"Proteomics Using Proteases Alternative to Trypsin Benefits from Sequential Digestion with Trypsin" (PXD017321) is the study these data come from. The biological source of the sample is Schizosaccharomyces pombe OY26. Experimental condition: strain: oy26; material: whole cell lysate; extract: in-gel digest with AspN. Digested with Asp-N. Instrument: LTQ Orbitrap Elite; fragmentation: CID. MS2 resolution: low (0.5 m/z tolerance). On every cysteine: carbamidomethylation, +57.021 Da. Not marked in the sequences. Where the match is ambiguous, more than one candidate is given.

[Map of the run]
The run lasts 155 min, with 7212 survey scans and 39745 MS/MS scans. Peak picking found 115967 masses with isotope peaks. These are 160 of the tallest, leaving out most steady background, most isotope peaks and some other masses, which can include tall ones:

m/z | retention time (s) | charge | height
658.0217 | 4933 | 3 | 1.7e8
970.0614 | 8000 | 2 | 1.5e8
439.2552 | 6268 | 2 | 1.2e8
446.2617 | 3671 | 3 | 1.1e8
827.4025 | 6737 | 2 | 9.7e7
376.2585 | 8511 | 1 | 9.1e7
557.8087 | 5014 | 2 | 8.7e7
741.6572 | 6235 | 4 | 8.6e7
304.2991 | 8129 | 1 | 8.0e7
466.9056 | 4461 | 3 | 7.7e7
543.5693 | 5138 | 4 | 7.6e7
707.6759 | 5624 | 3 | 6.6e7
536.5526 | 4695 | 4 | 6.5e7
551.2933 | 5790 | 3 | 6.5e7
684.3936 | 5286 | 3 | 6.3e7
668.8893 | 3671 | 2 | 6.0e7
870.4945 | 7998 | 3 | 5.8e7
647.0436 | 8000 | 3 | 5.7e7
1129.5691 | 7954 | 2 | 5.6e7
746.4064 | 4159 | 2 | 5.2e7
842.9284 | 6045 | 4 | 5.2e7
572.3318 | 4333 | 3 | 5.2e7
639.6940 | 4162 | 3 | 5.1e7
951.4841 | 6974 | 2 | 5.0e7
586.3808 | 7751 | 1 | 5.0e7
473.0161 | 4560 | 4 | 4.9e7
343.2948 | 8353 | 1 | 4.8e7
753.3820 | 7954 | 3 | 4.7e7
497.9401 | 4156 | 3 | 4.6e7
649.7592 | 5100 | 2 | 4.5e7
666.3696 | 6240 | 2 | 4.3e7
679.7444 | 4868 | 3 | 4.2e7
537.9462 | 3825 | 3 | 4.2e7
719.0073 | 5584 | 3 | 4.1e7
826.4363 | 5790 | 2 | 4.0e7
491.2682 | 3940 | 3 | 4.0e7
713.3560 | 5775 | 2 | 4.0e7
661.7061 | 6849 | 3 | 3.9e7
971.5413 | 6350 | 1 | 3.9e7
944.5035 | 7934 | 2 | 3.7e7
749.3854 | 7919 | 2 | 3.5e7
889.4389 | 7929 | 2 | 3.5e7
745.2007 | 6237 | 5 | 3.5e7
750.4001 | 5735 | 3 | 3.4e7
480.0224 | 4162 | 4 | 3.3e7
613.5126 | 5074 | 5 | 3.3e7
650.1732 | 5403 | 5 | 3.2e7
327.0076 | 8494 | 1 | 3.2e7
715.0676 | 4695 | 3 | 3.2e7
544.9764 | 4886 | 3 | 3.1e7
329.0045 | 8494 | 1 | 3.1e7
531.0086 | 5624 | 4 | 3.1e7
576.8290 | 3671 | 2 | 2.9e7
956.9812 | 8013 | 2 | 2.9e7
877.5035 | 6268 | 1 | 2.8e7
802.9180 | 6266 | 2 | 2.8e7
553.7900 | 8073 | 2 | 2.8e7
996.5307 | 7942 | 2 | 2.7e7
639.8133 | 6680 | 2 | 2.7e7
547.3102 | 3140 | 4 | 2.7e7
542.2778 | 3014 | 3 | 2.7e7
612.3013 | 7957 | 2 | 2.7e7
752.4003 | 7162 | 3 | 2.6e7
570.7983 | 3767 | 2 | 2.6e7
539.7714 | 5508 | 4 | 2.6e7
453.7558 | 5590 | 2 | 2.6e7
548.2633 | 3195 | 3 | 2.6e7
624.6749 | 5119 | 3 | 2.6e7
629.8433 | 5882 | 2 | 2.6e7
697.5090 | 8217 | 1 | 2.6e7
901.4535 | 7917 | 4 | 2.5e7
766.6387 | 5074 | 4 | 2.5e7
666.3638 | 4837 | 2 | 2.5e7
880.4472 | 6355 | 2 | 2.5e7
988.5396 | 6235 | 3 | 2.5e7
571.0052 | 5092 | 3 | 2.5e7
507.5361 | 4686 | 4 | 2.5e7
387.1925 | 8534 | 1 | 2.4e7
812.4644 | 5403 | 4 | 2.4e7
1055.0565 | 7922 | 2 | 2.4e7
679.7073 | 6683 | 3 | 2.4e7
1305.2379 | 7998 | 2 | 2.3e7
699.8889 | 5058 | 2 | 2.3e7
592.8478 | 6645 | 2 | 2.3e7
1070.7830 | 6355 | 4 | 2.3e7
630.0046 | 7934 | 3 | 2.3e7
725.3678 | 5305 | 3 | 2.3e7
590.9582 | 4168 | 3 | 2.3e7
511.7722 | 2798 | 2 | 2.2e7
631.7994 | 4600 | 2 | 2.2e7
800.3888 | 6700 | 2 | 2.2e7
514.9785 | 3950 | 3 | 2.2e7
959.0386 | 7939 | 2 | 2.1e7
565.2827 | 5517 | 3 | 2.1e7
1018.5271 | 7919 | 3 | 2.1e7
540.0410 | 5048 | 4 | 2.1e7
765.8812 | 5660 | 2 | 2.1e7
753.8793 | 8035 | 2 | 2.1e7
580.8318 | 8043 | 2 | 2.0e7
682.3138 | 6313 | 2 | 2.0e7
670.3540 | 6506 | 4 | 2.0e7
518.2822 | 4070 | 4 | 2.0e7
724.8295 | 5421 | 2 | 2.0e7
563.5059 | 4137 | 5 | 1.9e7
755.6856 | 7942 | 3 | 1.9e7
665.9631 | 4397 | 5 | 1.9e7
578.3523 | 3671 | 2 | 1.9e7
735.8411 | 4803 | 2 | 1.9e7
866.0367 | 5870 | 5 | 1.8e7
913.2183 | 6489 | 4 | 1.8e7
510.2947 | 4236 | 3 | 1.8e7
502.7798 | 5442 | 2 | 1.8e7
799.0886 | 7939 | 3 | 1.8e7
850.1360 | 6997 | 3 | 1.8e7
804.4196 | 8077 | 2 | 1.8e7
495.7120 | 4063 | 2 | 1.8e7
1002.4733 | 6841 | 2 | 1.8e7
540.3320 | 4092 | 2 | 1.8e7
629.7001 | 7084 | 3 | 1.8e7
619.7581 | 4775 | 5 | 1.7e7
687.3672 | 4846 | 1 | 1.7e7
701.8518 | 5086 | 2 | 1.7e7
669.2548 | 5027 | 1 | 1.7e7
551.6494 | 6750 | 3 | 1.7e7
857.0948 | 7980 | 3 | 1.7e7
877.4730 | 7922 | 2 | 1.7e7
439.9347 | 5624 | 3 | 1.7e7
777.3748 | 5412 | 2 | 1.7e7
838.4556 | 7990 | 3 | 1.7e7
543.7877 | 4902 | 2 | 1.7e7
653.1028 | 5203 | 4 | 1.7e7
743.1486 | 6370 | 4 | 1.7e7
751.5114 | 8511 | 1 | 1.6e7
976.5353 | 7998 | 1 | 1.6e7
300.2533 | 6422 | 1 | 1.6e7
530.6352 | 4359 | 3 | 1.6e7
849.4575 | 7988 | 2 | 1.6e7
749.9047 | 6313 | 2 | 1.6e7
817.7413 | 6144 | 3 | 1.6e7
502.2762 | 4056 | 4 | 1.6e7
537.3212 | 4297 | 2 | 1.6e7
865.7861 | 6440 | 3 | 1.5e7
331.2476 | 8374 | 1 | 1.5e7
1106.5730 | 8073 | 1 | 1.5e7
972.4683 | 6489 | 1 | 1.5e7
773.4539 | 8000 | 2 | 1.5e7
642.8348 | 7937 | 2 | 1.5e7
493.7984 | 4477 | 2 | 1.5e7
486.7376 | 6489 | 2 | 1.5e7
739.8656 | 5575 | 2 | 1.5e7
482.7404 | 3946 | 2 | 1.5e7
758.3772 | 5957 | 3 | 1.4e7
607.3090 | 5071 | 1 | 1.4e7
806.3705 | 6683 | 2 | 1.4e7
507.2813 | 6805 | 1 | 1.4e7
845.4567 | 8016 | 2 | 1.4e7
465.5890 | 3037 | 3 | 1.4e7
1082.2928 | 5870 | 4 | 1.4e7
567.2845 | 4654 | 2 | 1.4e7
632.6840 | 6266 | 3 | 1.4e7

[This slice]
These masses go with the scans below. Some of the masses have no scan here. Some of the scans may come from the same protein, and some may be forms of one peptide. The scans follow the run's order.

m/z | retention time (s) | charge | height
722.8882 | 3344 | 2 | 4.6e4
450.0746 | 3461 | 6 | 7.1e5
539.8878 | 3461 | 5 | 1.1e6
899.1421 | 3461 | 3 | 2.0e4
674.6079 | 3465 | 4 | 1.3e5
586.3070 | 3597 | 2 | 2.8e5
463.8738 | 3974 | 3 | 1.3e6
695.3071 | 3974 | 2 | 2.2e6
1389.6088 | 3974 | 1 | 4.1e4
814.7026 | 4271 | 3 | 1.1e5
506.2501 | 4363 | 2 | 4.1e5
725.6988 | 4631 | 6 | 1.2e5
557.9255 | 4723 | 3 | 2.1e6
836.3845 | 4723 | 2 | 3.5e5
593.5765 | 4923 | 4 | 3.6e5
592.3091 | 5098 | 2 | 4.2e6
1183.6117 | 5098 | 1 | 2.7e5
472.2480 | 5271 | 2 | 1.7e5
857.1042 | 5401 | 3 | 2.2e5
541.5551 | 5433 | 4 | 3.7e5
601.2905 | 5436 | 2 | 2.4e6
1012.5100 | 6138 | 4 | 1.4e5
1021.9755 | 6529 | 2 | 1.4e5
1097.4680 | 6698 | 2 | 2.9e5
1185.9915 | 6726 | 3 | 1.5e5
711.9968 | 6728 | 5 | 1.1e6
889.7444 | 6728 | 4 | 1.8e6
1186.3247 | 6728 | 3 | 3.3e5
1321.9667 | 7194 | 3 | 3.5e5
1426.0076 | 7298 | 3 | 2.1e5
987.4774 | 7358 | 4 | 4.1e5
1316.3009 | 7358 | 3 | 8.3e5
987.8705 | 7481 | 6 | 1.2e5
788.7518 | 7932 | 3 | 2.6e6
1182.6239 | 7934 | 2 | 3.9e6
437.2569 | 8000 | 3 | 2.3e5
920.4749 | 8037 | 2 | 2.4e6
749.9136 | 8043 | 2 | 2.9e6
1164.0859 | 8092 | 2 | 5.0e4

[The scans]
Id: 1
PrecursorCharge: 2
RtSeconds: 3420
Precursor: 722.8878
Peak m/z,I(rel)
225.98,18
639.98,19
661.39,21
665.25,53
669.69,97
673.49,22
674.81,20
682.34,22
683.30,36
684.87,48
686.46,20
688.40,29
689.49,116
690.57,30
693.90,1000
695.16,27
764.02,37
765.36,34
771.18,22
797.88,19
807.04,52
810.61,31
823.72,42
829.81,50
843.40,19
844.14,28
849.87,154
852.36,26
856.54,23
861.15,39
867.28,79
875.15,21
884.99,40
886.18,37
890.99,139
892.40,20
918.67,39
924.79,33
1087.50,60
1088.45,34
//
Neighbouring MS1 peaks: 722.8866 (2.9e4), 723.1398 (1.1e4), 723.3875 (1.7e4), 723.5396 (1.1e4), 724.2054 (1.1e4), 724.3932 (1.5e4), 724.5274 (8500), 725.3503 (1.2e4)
Leading candidate: DKNPSIETVVNKT
Assignment confidence: 70%
Peaks accounted for:
867.28,b8-H2O
1087.50,y10
1088.45,y10 isotope
661.39,y6

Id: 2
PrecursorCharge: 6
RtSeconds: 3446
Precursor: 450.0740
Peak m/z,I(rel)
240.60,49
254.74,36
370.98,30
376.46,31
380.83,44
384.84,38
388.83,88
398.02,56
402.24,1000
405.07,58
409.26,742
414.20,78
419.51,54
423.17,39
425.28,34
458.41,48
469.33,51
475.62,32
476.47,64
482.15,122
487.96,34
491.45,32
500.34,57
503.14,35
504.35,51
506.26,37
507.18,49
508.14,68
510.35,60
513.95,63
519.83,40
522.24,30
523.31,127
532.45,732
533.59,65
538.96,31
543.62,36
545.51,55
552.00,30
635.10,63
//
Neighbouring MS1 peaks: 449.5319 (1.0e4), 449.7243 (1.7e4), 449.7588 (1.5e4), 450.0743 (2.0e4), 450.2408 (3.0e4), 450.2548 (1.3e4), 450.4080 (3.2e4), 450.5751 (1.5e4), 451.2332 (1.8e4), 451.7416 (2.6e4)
Leading candidate: DRVHFIFKHKNPLTGEYSEKHL
Assignment confidence: 99%
Peaks accounted for:
532.45,y9++
523.31,y9-H2O++
482.15,y8++
388.83,y6++

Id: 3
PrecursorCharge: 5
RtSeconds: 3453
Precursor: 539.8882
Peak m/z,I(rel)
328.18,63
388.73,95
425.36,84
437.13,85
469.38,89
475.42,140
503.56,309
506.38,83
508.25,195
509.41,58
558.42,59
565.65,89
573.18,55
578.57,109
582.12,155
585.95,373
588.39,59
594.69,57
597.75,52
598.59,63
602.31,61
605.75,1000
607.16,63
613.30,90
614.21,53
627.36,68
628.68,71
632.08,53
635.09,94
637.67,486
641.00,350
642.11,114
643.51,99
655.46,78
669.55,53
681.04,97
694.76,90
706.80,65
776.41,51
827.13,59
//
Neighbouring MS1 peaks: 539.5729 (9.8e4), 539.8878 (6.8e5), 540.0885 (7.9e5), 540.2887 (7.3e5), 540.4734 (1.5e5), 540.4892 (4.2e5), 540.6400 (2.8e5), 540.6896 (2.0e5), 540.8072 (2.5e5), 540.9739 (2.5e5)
Leading candidate: DRVHFIFKHKNPLTGEYSEKHL
Assignment confidence: 99%
Peaks accounted for:
637.67,y11++
641.00,b16+++
508.25,b4
643.51,y16+++
681.04,y17+++
388.73,y6++
613.30,y5
694.76,y12++
425.36,y11+++
655.46,b5
328.18,b5++
827.13,y14++
509.41,b4 isotope
776.41,y6

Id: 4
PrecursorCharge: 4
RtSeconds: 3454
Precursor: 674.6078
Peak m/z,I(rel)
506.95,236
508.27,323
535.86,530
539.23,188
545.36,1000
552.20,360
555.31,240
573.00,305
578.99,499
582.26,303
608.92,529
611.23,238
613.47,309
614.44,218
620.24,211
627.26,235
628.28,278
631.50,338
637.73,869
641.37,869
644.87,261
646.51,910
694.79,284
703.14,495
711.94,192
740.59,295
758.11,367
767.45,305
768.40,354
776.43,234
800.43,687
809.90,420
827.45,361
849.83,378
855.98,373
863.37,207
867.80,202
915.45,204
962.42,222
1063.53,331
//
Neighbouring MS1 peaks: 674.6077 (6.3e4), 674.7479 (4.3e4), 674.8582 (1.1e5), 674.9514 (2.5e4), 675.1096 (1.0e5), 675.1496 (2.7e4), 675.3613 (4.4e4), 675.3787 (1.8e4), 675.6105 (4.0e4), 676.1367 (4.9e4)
Same neutral mass as scan 3, in a different charge state and at about the same time. Shared peaks include scan 3's b4, y5, y6, y11++ and y12++.
Leading candidate: DRVHFIFKHKNPLTGEYSEKHL
Assignment confidence: 99%
Peaks accounted for:
637.73,y11++
578.99,b14+++
809.90,b20+++
768.40,b6
1063.53,y9
508.27,b4
613.47,y5
694.79,y12++
627.26,a5
776.43,y6
962.42,y8
915.45,b7
867.80,b14++
711.94,b11++

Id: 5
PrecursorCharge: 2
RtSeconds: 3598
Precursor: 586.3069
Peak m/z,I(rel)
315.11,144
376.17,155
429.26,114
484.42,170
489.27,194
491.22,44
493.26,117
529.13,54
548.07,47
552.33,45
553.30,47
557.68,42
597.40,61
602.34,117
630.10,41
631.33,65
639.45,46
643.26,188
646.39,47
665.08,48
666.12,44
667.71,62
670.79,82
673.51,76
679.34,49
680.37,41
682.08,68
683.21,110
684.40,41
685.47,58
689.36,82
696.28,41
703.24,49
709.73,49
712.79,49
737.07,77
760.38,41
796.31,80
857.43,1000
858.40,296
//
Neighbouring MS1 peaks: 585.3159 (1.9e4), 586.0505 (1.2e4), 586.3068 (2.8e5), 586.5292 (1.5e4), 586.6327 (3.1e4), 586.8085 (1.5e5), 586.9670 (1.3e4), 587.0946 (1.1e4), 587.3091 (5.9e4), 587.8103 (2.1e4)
Leading candidate: DAQPSAIISNR
Assignment confidence: 99%
Peaks accounted for:
857.43,y8
858.40,y8 isotope
489.27,y4
484.42,y9-H2O++
376.17,y3
315.11,b3
493.26,y9++
602.34,y5
429.26,y8++
683.21,b7
796.31,b8
673.51,y6
553.30,b6-NH3
684.40,b7 isotope
760.38,y7

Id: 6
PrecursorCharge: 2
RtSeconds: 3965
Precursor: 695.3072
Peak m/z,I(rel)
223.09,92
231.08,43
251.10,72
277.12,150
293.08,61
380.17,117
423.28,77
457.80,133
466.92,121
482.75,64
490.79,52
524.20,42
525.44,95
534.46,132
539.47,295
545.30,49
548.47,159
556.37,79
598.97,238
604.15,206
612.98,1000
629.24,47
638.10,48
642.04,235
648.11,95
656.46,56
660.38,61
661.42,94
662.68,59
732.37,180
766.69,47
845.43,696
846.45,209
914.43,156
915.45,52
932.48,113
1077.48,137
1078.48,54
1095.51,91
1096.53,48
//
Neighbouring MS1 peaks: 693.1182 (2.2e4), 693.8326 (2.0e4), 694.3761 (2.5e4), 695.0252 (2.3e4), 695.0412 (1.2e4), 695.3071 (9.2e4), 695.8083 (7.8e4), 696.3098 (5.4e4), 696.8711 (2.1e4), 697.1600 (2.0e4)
Leading candidate: DEAAHHAISYEF
Assignment confidence: 99%
Peaks accounted for:
612.98,b11++
845.43,b8
846.45,b8 isotope
732.37,b7
548.47,b10++
914.43,b9-H2O
277.12,y2-H2O
1077.48,b10-H2O
466.92,b9++
932.48,b9
661.42,b6
1095.51,b10
423.28,b8++
1078.48,b10-H2O isotope
545.30,y4
1096.53,b10 isotope
638.10,y11++
524.20,b5

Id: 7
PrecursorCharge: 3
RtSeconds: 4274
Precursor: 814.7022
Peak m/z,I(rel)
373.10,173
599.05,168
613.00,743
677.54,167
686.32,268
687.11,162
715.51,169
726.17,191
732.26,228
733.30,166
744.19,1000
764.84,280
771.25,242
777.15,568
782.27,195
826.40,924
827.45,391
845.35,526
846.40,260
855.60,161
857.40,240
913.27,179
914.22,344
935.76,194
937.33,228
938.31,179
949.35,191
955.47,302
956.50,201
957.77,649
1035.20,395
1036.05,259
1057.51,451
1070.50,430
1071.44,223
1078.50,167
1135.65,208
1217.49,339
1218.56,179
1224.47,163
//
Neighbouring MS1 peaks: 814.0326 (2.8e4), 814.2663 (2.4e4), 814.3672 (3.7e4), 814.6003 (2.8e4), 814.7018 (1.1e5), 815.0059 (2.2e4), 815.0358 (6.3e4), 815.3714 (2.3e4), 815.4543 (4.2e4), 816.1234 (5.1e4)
Leading candidate: DEAAHHAISYEFDEPINEPEK as its M+1 isotope
Assignment confidence: 90%
Peaks accounted for:
744.19,b13++
826.40,y7
613.00,b11++
845.35,b8
1070.50,y9
1035.20,b18++
827.45,y7 isotope
1217.49,y10
955.47,y8
686.32,b12++
846.40,b8 isotope
732.26,b7
1071.44,y9 isotope
956.50,y8 isotope
1218.56,y10 isotope
913.27,b16++
373.10,y3
677.54,b12-H2O++
1224.47,b11
855.60,y14++

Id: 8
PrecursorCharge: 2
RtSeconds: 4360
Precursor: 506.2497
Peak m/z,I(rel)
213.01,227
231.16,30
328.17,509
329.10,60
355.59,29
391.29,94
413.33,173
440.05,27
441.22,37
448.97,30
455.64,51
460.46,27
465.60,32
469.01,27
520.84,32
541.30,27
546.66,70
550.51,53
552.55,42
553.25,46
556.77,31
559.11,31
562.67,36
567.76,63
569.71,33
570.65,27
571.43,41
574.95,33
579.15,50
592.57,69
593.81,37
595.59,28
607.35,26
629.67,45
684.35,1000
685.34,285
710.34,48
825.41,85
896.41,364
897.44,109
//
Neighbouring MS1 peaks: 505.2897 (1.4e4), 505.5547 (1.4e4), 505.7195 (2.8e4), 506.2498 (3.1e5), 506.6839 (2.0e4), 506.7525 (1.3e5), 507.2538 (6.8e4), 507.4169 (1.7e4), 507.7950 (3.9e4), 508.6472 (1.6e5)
Leading candidate: DAPRMIPDP
Assignment confidence: 98%
Peaks accounted for:
684.35,b6
328.17,y3
896.41,y8
685.34,b6 isotope
213.01,y2-H2O
413.33,y7++
897.44,y8 isotope
391.29,b7++
825.41,y7
710.34,y6-H2O
553.25,b5-H2O
441.22,y4
231.16,y2

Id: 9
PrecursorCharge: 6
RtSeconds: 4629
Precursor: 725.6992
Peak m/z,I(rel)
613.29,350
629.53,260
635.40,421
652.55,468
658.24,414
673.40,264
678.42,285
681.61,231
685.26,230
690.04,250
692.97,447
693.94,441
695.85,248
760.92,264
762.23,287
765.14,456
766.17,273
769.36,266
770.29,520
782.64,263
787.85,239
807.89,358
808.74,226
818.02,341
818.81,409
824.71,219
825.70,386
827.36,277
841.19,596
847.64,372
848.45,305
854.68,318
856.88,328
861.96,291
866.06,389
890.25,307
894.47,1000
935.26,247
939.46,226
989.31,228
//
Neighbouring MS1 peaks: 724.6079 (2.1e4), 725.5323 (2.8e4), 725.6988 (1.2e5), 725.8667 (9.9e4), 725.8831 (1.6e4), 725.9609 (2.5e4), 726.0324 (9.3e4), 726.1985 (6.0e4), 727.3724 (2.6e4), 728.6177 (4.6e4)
Leading candidate: DYRIMFGPDKCGVNDRVHFIFKHKNPLTGEYSEKHL as its M+1 isotope
Assignment confidence: 60%
Peaks accounted for:
613.29,y5
827.36,b14++ or y14++

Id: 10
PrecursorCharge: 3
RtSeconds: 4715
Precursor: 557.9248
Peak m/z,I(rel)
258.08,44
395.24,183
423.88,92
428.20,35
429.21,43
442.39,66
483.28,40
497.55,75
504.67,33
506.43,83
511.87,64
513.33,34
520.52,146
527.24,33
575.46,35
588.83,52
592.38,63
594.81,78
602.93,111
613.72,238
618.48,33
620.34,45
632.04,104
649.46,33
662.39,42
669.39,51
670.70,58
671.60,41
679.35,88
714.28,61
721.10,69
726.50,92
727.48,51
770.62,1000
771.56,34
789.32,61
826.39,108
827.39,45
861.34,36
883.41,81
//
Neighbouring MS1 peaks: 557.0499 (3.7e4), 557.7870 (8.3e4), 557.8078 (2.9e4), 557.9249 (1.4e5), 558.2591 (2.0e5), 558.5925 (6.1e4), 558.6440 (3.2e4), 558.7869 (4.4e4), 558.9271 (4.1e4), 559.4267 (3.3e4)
Leading candidate: DYRIMFGPDKCGVN
Assignment confidence: 90%
Peaks accounted for:
770.62,b13++
395.24,y7++
826.39,b6
423.88,y8++
679.35,b5
883.41,b7
721.10,b12++
442.39,b7++
789.32,y7
827.39,b6 isotope
662.39,b5-NH3

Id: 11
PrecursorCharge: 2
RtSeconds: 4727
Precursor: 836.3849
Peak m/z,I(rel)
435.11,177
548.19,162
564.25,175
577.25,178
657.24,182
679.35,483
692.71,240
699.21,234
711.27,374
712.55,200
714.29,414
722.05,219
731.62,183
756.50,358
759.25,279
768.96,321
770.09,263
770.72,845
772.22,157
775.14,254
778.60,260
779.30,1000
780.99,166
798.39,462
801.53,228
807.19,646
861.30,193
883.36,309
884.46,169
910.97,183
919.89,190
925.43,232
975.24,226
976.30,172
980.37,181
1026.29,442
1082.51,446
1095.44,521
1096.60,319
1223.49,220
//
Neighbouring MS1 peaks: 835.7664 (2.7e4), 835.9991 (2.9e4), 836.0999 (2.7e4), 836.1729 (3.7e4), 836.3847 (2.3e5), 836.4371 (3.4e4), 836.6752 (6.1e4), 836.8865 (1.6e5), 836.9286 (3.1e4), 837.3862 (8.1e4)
Leading candidate: DYRIMFGPDKCGVN
Assignment confidence: 99%
Peaks accounted for:
779.30,y13++
1095.44,b9
679.35,b5
798.39,a6
1096.60,b9 isotope
883.36,b7
1223.49,b10
980.37,b8
577.25,y5
435.11,b3
884.46,b7 isotope
548.19,b4
772.22,y7-NH3

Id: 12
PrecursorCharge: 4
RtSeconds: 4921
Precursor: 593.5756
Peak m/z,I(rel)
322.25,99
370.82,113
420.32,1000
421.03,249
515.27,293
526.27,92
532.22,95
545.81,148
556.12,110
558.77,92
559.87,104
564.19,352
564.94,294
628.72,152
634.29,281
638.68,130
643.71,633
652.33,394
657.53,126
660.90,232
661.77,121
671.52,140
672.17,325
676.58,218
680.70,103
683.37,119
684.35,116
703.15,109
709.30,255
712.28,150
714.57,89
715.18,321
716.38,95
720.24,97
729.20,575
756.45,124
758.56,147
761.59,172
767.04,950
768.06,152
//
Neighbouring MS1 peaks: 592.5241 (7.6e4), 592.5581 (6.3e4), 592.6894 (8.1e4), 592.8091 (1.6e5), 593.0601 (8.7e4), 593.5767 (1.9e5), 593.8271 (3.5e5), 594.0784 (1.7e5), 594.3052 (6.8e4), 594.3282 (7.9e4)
Leading candidate: DNELQHLRNSLPDPVKIQRV
Assignment confidence: 99%
Peaks accounted for:
420.32,y7++
767.04,b13++
643.71,y5
672.17,y17+++
715.18,y18+++
515.27,y4
660.90,b11++
761.59,y13++
683.37,y12++

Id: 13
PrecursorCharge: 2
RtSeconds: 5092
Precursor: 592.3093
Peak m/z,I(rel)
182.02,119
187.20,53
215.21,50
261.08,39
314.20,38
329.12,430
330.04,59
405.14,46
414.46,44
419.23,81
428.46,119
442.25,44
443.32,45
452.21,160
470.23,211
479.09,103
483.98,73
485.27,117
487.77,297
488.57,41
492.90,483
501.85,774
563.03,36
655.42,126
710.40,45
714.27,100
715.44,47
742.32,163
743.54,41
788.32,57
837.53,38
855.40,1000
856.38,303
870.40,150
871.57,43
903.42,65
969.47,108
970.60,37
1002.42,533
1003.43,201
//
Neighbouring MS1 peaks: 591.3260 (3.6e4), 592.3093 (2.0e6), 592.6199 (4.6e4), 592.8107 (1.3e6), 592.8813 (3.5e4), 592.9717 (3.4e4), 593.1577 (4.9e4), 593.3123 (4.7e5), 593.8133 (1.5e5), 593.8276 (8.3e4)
Leading candidate: DVVRQGSLFY
Assignment confidence: 99%
Peaks accounted for:
855.40,b8
501.85,b9++
1002.42,b9
492.90,b9-H2O++
329.12,y2
856.38,b8 isotope
470.23,b4
1003.43,b9 isotope
742.32,b7
452.21,b4-H2O
870.40,y7
655.42,b6
182.02,y1
428.46,b8++
485.27,y8++
969.47,y8
714.27,y6
419.23,b8-H2O++
187.20,a2
215.21,b2
715.44,y6 isotope
871.57,y7 isotope
314.20,b3
837.53,b8-H2O
970.60,y8 isotope

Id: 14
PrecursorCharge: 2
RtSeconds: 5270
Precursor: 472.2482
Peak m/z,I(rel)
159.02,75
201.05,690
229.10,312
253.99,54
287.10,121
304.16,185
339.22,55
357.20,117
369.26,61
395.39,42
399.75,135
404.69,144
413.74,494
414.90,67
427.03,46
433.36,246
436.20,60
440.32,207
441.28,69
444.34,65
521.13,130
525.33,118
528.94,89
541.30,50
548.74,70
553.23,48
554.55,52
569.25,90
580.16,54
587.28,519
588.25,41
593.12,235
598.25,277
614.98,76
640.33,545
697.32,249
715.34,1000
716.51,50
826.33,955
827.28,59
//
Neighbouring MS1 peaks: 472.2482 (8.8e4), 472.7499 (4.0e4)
Leading candidate: DIKPADWV
Assignment confidence: 98%
Peaks accounted for:
715.34,y6
826.33,b7
201.05,a2
640.33,b6
587.28,y5
413.74,b7++
229.10,b2
697.32,y6-H2O
304.16,y2
287.10,y2-NH3
525.33,b5
357.20,b3
569.25,y5-H2O
159.02,imm. W
436.20,b4-H2O
827.28,b7 isotope
339.22,b3-H2O
716.51,y6 isotope
588.25,y5 isotope

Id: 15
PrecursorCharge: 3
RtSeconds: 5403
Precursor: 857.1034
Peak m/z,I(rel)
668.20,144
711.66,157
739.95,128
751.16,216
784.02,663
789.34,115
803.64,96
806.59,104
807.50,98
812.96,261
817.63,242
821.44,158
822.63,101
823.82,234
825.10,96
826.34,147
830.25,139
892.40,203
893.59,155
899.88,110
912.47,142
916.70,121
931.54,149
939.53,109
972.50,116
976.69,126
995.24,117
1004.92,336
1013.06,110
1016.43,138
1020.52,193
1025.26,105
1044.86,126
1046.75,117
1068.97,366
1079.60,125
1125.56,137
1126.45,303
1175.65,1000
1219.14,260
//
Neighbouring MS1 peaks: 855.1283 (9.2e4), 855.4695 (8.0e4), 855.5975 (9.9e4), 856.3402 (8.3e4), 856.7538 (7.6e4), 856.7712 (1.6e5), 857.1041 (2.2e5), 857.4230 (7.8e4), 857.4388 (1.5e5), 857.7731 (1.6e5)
Leading candidate: MKIYAVREPVFSGPTPSFQNVSN as its M+1 isotope
Assignment confidence: 90%
Peaks accounted for:
784.02,b21+++
1068.97,b19++
1004.92,b18++
892.40,y8
711.66,b12++
668.20,b11++
1125.56,b20++
739.95,b13++

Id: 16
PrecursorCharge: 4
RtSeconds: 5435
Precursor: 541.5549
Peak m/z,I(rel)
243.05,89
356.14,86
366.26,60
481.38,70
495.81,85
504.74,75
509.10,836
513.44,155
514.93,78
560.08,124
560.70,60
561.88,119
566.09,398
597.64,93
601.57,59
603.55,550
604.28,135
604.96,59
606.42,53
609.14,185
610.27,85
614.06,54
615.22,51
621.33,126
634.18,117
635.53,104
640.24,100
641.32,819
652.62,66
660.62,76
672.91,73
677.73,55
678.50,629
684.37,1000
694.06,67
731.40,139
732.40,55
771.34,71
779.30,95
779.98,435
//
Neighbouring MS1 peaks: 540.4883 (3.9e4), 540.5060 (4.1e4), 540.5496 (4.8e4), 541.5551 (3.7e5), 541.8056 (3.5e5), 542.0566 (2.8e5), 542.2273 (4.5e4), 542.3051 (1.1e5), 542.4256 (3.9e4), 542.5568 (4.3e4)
Leading candidate: [Acetyl]-AELLHPNKVEMKPFLKNL
Assignment confidence: 99%
Peaks accounted for:
684.37,y17+++
641.32,y16+++
603.55,y15+++
566.09,y14+++
731.40,y6
640.24,b16+++
779.30,y13++
243.05,b2
356.14,b3
495.81,y8++
366.26,y6++
732.40,y6 isotope
606.42,b5

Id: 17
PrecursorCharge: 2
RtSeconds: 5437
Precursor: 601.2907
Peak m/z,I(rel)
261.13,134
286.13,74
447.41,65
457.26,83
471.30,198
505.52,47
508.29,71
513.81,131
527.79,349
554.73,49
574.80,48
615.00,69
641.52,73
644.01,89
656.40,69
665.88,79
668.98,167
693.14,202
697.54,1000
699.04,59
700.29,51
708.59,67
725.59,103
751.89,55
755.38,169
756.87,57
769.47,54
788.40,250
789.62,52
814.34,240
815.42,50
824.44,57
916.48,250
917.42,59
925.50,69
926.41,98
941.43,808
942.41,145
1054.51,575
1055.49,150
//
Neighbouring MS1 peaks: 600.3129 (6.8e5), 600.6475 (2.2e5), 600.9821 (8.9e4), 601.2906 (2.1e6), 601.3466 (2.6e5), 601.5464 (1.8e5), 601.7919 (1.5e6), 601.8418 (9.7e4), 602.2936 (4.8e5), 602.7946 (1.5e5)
Leading candidate: DAVKPEDWLE
Assignment confidence: 99%
Peaks accounted for:
941.43,b8
1054.51,b9
527.79,b9++
788.40,y6
916.48,y7
471.30,b8++
755.38,b7
1055.49,b9 isotope
942.41,b8 isotope
261.13,y2
286.13,b3
508.29,y8++
447.41,y3
917.42,y7 isotope

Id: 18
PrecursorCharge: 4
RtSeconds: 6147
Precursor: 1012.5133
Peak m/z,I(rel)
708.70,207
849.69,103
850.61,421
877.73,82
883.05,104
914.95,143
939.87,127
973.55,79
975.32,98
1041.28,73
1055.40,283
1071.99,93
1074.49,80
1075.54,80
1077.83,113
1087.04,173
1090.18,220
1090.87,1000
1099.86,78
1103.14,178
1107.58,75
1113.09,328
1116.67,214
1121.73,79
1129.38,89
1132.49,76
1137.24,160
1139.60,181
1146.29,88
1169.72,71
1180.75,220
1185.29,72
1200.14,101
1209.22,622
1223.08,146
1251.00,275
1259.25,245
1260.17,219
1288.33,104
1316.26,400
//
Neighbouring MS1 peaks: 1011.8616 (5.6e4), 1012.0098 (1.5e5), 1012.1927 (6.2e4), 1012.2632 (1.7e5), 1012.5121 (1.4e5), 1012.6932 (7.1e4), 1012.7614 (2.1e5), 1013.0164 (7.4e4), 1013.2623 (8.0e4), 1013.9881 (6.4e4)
Leading candidate: DVEVFRQTVAGNVLTGSYCALSNQGALVHPRTSIQEQ as its M+2 isotope
Assignment confidence: 55%
Peaks accounted for:
1055.40,y19++
1259.25,y23++
708.70,b13++
883.05,y16++
975.32,y18++ or b8
877.73,y24+++
1074.49,b9

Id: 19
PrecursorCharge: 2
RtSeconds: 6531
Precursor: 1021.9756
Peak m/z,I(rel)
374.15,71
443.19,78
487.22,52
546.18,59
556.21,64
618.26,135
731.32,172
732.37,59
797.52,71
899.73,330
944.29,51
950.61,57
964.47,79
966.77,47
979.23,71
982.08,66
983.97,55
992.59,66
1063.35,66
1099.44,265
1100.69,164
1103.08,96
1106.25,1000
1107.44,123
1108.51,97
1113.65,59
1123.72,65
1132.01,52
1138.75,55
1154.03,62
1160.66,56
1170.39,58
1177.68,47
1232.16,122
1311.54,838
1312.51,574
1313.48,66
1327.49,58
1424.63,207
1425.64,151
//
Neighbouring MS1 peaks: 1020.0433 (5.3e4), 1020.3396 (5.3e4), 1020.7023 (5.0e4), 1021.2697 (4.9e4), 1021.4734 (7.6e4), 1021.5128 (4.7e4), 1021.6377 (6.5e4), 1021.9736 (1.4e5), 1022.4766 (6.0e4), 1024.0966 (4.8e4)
Leading candidate: DEPLYIPDPEAQKPEDW as its M+1 isotope
Assignment confidence: 90%
Peaks accounted for:
1311.54,y11
1312.51,y11 isotope
899.73,y15++
1099.44,y9
1424.63,y12
731.32,b6
1425.64,y12 isotope
618.26,b5
546.18,y4
732.37,b6 isotope

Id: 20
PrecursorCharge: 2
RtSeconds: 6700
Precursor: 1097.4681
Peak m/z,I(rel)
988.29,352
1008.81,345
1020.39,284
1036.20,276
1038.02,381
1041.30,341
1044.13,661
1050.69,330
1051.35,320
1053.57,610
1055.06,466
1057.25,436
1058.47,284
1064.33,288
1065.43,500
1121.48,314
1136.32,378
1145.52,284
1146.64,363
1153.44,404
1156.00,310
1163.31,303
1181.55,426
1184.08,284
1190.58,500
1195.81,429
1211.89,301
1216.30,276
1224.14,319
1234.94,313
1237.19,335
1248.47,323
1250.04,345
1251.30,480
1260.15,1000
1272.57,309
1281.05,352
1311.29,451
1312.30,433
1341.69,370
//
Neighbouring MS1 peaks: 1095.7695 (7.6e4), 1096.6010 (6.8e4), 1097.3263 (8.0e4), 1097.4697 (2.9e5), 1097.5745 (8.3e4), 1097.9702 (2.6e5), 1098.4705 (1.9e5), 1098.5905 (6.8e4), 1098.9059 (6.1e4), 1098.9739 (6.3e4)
Leading candidate: no peptide assigned

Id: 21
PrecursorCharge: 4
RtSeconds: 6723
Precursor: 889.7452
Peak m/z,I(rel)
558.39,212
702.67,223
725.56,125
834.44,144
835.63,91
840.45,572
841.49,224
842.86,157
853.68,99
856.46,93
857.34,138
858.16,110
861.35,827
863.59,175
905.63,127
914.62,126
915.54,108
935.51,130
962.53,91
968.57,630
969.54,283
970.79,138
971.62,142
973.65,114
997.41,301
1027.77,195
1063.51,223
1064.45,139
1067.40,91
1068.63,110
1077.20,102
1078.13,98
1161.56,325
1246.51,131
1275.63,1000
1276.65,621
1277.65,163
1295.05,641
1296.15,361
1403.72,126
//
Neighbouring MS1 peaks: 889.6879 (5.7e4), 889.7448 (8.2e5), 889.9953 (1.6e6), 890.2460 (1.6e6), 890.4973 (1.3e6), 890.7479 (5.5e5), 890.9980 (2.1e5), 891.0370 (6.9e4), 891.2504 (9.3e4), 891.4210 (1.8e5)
Leading candidate: DSRPASLLKPGITNLYTLIVKPDQTFEVRING
Assignment confidence: 99%
Peaks accounted for:
1275.63,y11
1295.05,y23++
968.57,b9
1276.65,y11 isotope
840.45,b8
1161.56,y20++ or y10-NH3
997.41,y17++
969.54,b9 isotope
841.49,b8 isotope
1063.51,y9
558.39,y5
1027.77,b19++
834.44,y7
1064.45,y9 isotope
1246.51,y22++
935.51,y8
905.63,b17-H2O++
1403.72,y12
914.62,b17++
1077.20,b20++
835.63,y7 isotope
962.53,b18-NH3++ or b18-H2O++

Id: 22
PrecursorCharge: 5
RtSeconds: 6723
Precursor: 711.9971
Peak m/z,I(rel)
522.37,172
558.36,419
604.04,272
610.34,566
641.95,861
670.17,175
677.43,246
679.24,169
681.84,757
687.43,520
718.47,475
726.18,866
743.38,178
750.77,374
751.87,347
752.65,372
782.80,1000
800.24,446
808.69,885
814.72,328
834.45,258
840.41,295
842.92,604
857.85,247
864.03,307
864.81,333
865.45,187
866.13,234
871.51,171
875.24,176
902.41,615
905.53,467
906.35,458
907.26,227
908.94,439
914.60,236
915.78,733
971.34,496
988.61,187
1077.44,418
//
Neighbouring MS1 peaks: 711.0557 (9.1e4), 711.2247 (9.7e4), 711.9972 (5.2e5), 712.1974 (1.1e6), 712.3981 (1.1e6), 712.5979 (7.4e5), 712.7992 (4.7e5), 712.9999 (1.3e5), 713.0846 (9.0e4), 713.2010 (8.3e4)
Same neutral mass as scan 21, at another charge and at about the same time. Recurring here: that scan's b8, b17++, b20++, y5 and y7.
Leading candidate: DSRPASLLKPGITNLYTLIVKPDQTFEVRING
Assignment confidence: 90%
Peaks accounted for:
726.18,b14++
915.78,y16++
687.43,y6
971.34,b18++
558.36,y5
1077.44,b20++
864.03,b16++
840.41,b8
834.45,y7
914.60,b17++

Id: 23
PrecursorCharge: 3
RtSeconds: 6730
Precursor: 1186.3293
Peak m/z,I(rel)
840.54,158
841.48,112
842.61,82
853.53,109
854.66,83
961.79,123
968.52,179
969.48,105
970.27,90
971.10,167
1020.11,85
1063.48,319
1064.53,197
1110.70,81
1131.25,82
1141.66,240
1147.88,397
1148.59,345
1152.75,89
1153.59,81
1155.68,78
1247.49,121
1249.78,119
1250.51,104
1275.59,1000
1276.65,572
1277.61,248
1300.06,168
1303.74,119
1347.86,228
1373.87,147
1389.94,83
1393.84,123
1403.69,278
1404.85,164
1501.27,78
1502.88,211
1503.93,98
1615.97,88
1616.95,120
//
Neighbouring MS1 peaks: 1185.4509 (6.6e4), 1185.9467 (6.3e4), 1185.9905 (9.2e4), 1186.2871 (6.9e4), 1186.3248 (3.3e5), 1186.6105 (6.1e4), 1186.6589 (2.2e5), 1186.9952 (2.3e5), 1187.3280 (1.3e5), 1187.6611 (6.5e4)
Leading candidate: DSRPASLLKPGITNLYTLIVKPDQTFEVRING as its M+1 isotope
Assignment confidence: 85%
Peaks accounted for:
1275.59,y11
1276.65,y11 isotope
1147.88,y31+++
1063.48,y9
1403.69,y12
1141.66,b21++ or y31-H2O+++
1502.88,y13
1064.53,y9 isotope
968.52,b9
971.10,b18++
1404.85,y12 isotope
840.54,b8
1247.49,b23++
969.48,b9 isotope
1503.93,y13 isotope
1615.97,y14
1110.70,y19++

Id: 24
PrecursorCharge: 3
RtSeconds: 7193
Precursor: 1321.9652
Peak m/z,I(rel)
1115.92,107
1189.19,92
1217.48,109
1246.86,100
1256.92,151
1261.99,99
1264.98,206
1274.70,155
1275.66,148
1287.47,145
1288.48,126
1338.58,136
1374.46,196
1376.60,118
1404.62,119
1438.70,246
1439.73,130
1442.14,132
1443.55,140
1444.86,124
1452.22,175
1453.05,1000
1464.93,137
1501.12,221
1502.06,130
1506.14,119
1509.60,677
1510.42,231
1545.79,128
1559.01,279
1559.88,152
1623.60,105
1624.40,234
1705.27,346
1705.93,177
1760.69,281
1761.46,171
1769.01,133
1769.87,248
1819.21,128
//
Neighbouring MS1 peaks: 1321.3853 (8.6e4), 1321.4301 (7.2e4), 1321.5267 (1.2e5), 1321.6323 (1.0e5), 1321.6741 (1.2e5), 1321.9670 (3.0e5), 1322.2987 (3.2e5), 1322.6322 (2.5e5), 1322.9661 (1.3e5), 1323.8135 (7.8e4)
Leading candidate: DLVVQYEVN[Deamidated]PEEGLNCGGAYLKLLAEPTHGEM[Oxidation]SNSI
Assignment confidence: 40%
Not ruled out: DLVVQYEVNPEEGLNCGGAYLKLLAEPTHGEM[Oxidation]SNSI as its M+1 isotope (25%); DLVVQYEVNPEEGLN[Deamidated]CGGAYLKLLAEPTHGEM[Oxidation]SNSI (10%)
Fragments explained for the first candidate:
1509.60,y28++
1705.27,y31++
1438.70,b26++
1374.46,b25++
1452.22,y27++
1274.70,y24++
1287.47,b11
1338.58,b24++
1819.21,y33++
1217.48,y11
1623.60,y30++

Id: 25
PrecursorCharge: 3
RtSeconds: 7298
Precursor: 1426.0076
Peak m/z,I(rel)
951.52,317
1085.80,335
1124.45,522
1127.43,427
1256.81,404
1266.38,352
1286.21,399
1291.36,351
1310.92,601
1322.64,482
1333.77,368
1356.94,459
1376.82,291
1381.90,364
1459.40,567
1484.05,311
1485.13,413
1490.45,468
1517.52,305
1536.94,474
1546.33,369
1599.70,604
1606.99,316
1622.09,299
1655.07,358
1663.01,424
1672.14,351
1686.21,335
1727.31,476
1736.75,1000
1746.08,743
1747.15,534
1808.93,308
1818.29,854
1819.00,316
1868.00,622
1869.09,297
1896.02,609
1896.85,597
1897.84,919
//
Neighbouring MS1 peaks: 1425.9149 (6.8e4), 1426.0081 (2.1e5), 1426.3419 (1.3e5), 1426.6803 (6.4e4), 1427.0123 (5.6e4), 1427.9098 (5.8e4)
Leading candidate: DDDHPSHFGPLYGVGFELWTMQPNIRFSNIYVGHSIE as its M+1 isotope
Assignment confidence: 55%
Peaks accounted for:
1736.75,y30++ or b30++
1818.29,b31++
1746.08,y15
1896.02,b33++
1310.92,y34+++
1747.15,y15 isotope
1663.01,y29++
1085.80,b19++
951.52,b8
1376.82,b36+++

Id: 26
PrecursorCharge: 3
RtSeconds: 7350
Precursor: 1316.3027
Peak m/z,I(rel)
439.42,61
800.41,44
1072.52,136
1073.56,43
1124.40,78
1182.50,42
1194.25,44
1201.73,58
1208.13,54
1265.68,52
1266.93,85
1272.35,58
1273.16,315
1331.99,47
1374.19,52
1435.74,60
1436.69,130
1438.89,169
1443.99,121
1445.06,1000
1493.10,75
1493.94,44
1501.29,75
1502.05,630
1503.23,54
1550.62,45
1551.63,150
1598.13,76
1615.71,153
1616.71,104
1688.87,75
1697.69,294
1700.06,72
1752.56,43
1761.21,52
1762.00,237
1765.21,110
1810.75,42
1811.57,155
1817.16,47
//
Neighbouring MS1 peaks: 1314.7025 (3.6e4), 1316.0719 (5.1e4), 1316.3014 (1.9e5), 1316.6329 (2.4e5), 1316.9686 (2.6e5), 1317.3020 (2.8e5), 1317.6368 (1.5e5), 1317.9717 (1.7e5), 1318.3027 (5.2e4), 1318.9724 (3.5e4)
Leading candidate: DLVVQYEVNPEEGLNCGGAYLKLLAEPTHGEMSNSI
Assignment confidence: 90%
Peaks accounted for:
1615.71,y30++
1072.52,y10
1443.99,y27++
1266.93,y24++
1501.29,y28++
1700.06,b15
1201.73,y11
1761.21,y32++
1073.56,y10 isotope
1810.75,y33++

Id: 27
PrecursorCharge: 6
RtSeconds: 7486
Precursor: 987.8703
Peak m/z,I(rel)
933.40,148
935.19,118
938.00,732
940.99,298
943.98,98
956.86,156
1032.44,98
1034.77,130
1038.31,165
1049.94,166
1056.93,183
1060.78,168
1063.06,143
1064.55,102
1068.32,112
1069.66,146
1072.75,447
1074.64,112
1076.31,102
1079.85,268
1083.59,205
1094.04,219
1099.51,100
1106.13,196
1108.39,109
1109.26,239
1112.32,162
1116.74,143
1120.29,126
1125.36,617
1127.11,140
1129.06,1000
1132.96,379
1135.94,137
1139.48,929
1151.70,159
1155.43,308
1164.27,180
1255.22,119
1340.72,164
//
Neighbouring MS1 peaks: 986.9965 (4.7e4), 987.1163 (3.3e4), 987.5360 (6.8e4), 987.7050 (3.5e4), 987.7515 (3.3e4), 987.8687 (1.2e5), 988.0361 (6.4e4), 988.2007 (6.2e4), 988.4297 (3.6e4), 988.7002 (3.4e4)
Leading candidate: no peptide assigned

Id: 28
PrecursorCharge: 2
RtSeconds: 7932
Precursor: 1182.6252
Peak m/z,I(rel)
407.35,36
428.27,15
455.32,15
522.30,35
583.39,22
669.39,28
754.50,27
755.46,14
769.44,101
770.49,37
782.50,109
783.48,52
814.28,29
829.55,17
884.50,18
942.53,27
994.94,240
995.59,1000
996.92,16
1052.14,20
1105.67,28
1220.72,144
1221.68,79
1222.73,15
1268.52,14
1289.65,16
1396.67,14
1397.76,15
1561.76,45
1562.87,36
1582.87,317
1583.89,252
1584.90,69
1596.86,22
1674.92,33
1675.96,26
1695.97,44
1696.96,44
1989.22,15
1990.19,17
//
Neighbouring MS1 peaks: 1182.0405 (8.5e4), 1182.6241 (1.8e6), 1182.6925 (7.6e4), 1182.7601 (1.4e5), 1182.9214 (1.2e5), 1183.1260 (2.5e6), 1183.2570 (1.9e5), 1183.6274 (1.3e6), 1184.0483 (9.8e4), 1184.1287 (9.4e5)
Leading candidate: DFIPPVLPPVEIYDPEDIKPA
Assignment confidence: 90%
Peaks accounted for:
1582.87,y14
1583.89,y14 isotope
994.94,y18++
782.50,b7
769.44,y7
783.48,b7 isotope
1696.96,y15 isotope
1695.97,y15
770.49,y7 isotope
1674.92,b15-H2O
669.39,b6
754.50,a7
1675.96,b15-H2O isotope
884.50,y8
455.32,b4-H2O
428.27,y4

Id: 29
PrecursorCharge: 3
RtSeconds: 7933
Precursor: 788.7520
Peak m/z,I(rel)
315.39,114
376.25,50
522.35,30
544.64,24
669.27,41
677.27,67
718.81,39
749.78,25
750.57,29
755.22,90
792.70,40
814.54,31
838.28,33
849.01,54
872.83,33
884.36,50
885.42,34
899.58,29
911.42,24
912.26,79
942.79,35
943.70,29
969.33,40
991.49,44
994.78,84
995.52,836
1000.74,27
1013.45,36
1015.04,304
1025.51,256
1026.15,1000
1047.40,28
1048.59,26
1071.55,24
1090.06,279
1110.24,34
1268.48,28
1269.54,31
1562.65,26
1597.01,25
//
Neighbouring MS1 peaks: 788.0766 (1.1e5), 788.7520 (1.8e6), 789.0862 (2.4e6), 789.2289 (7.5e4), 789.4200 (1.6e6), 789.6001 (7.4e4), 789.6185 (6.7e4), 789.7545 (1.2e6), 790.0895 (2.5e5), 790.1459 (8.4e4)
Leading candidate: DFIPPVLPPVEIYDPEDIKPA
Assignment confidence: 90%
Peaks accounted for:
995.52,y18++
1090.06,b19++
1025.51,b18++
315.39,y3
376.25,b3
884.36,y8
669.27,b6
885.42,y8 isotope
1047.40,y9
911.42,b16++

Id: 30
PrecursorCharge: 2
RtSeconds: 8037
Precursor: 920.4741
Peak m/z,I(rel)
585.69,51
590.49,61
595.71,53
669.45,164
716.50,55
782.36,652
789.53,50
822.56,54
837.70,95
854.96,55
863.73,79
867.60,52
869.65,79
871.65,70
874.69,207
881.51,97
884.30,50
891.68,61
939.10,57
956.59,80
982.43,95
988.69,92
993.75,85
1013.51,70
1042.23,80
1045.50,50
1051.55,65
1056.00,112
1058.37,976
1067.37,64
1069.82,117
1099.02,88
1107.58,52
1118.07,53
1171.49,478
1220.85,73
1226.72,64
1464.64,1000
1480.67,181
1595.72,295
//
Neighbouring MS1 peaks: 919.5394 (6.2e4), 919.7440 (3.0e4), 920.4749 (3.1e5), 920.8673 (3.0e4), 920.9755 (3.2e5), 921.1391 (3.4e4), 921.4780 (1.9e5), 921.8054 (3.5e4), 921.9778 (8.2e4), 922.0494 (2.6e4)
Compared with scan 28, this peptide measures about 524.30 Da lighter. Recurring here: scan 28's b6 and b7. Moved by the same mass: scan 28's y14 to 1058.37 (y9 here), y15 to 1171.49 (y10 here).
Leading candidate: DFIPPVLPPVEIYDPE
Assignment confidence: 90%
Peaks accounted for:
1464.64,y13
1058.37,y9
782.36,b7
1171.49,y10
1595.72,b14
1480.67,b13
669.45,b6

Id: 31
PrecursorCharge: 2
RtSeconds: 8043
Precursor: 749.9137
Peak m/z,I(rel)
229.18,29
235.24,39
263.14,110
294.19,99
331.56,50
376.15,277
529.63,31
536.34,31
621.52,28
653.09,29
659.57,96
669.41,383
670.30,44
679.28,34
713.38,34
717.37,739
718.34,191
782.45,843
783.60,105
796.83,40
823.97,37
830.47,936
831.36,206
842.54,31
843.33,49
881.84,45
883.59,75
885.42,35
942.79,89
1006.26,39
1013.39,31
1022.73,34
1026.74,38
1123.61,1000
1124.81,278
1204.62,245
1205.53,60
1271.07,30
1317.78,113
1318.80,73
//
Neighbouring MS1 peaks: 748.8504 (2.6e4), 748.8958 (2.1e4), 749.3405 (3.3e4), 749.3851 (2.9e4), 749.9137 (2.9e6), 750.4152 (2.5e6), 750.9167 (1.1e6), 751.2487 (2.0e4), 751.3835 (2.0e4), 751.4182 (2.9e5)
Compared with scan 30, this peptide measures about 341.12 Da lighter. Recurring here: scan 30's b6 and b7. Moved by the same mass: scan 30's y9 to 717.37 (y6 here), y10 to 830.47 (y7 here), y13 to 1123.61 (y10 here).
Leading candidate: DFIPPVLPPVEIY
Assignment confidence: 99%
Peaks accounted for:
1123.61,y10
830.47,y7
782.45,b7
717.37,y6
669.41,b6
1124.81,y10 isotope
376.15,b3
1204.62,b11
831.36,y7 isotope
718.34,y6 isotope
1317.78,b12
263.14,b2
783.60,b7 isotope
1318.80,b12 isotope
1205.53,b11 isotope
670.30,b6 isotope
235.24,a2

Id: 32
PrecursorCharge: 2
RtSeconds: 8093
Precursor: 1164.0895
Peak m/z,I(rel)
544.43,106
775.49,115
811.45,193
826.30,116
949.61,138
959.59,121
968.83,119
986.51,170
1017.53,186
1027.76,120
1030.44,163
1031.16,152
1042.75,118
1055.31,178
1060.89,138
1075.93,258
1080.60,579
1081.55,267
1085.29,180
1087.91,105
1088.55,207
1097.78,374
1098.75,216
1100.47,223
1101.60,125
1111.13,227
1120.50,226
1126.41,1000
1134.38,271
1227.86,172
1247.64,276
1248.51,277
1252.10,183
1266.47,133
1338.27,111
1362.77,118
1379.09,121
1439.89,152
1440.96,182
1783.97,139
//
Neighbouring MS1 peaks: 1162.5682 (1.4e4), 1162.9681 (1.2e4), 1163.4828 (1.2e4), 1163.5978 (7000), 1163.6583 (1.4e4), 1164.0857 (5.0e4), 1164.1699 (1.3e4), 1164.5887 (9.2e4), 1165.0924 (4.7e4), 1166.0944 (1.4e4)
Leading candidate: DVTEIDVEQAFPLLNVPDAEL
Assignment confidence: 60%
Peaks accounted for:
1080.60,y10
1247.64,b11
1081.55,y10 isotope
1100.47,b10
1783.97,b16
1101.60,b10 isotope
544.43,y5

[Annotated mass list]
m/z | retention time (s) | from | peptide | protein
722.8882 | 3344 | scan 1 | DKNPSIETVVNKT (uncertain) | trm5, if the peptide is right
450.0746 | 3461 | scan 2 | DRVHFIFKHKNPLTGEYSEKHL | cal1
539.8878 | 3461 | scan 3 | DRVHFIFKHKNPLTGEYSEKHL | cal1
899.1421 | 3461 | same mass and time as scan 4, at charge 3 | DRVHFIFKHKNPLTGEYSEKHL | cal1
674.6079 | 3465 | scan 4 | DRVHFIFKHKNPLTGEYSEKHL | cal1
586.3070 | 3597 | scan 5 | DAQPSAIISNR | tif6
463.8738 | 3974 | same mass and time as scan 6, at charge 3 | DEAAHHAISYEF | cal1
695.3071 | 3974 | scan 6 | DEAAHHAISYEF | cal1
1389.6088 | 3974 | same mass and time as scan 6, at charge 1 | DEAAHHAISYEF | cal1
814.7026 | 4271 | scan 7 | DEAAHHAISYEFDEPINEPEK as its M+1 isotope | cal1
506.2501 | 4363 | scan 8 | DAPRMIPDP | cal1
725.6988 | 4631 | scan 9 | DYRIMFGPDKCGVNDRVHFIFKHKNPLTGEYSEKHL as its M+1 isotope (uncertain) | cal1, if the peptide is right
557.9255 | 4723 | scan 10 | DYRIMFGPDKCGVN | cal1
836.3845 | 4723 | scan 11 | DYRIMFGPDKCGVN | cal1
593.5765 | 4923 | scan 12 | DNELQHLRNSLPDPVKIQRV | tif6
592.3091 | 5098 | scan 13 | DVVRQGSLFY | cal1
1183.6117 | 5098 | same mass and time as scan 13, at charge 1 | DVVRQGSLFY | cal1
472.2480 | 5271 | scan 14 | DIKPADWV | cal1
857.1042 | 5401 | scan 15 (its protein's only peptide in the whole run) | MKIYAVREPVFSGPTPSFQNVSN as its M+1 isotope | arp5 (rests on one peptide)
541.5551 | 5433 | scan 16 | [Acetyl]-AELLHPNKVEMKPFLKNL | trm5
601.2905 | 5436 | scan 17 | DAVKPEDWLE | cal1
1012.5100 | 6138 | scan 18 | DVEVFRQTVAGNVLTGSYCALSNQGALVHPRTSIQEQ as its M+2 isotope (uncertain) | tif6, if the peptide is right
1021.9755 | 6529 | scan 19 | DEPLYIPDPEAQKPEDW as its M+1 isotope | cal1
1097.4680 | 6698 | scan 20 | not assigned | -
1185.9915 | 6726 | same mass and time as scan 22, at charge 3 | DSRPASLLKPGITNLYTLIVKPDQTFEVRING | cal1
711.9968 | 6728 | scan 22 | DSRPASLLKPGITNLYTLIVKPDQTFEVRING | cal1
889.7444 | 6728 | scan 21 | DSRPASLLKPGITNLYTLIVKPDQTFEVRING | cal1
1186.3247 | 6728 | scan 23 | DSRPASLLKPGITNLYTLIVKPDQTFEVRING as its M+1 isotope | cal1
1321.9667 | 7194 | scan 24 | DLVVQYEVN[Deamidated]PEEGLNCGGAYLKLLAEPTHGEM[Oxidation]SNSI (only a guess) | cal1, if the peptide is right
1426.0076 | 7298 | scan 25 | DDDHPSHFGPLYGVGFELWTMQPNIRFSNIYVGHSIE as its M+1 isotope (uncertain) | cal1, if the peptide is right
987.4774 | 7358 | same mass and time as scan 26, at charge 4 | DLVVQYEVNPEEGLNCGGAYLKLLAEPTHGEMSNSI | cal1
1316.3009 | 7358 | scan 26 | DLVVQYEVNPEEGLNCGGAYLKLLAEPTHGEMSNSI | cal1
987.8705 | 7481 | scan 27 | not assigned | -
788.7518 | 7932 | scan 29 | DFIPPVLPPVEIYDPEDIKPA | cal1
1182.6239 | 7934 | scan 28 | DFIPPVLPPVEIYDPEDIKPA | cal1
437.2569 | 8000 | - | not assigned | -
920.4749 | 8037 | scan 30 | DFIPPVLPPVEIYDPE | cal1
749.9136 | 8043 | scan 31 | DFIPPVLPPVEIY | cal1
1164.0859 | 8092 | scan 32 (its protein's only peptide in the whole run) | DVTEIDVEQAFPLLNVPDAEL (uncertain) | arp5, if the peptide is right (rests on one peptide)

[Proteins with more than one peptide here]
- Scans 2, 3, 4, 6, 7, 8, 10, 11, 13, 14, 17, 19, 21, 22, 23, 26, 28, 29, 30 and 31: 14 peptides of Calnexin homolog (cal1, P36581). These scans cover residues 96-254 and 273-308 of its 560 residues. Scans 9, 24 and 25 may belong here too.
- Scans 5 and 12: 2 peptides of Eukaryotic translation initiation factor 6 (tif6, O94476). These scans cover residues 78-97 and 226-236 of its 244 residues. Scan 18 may belong here too.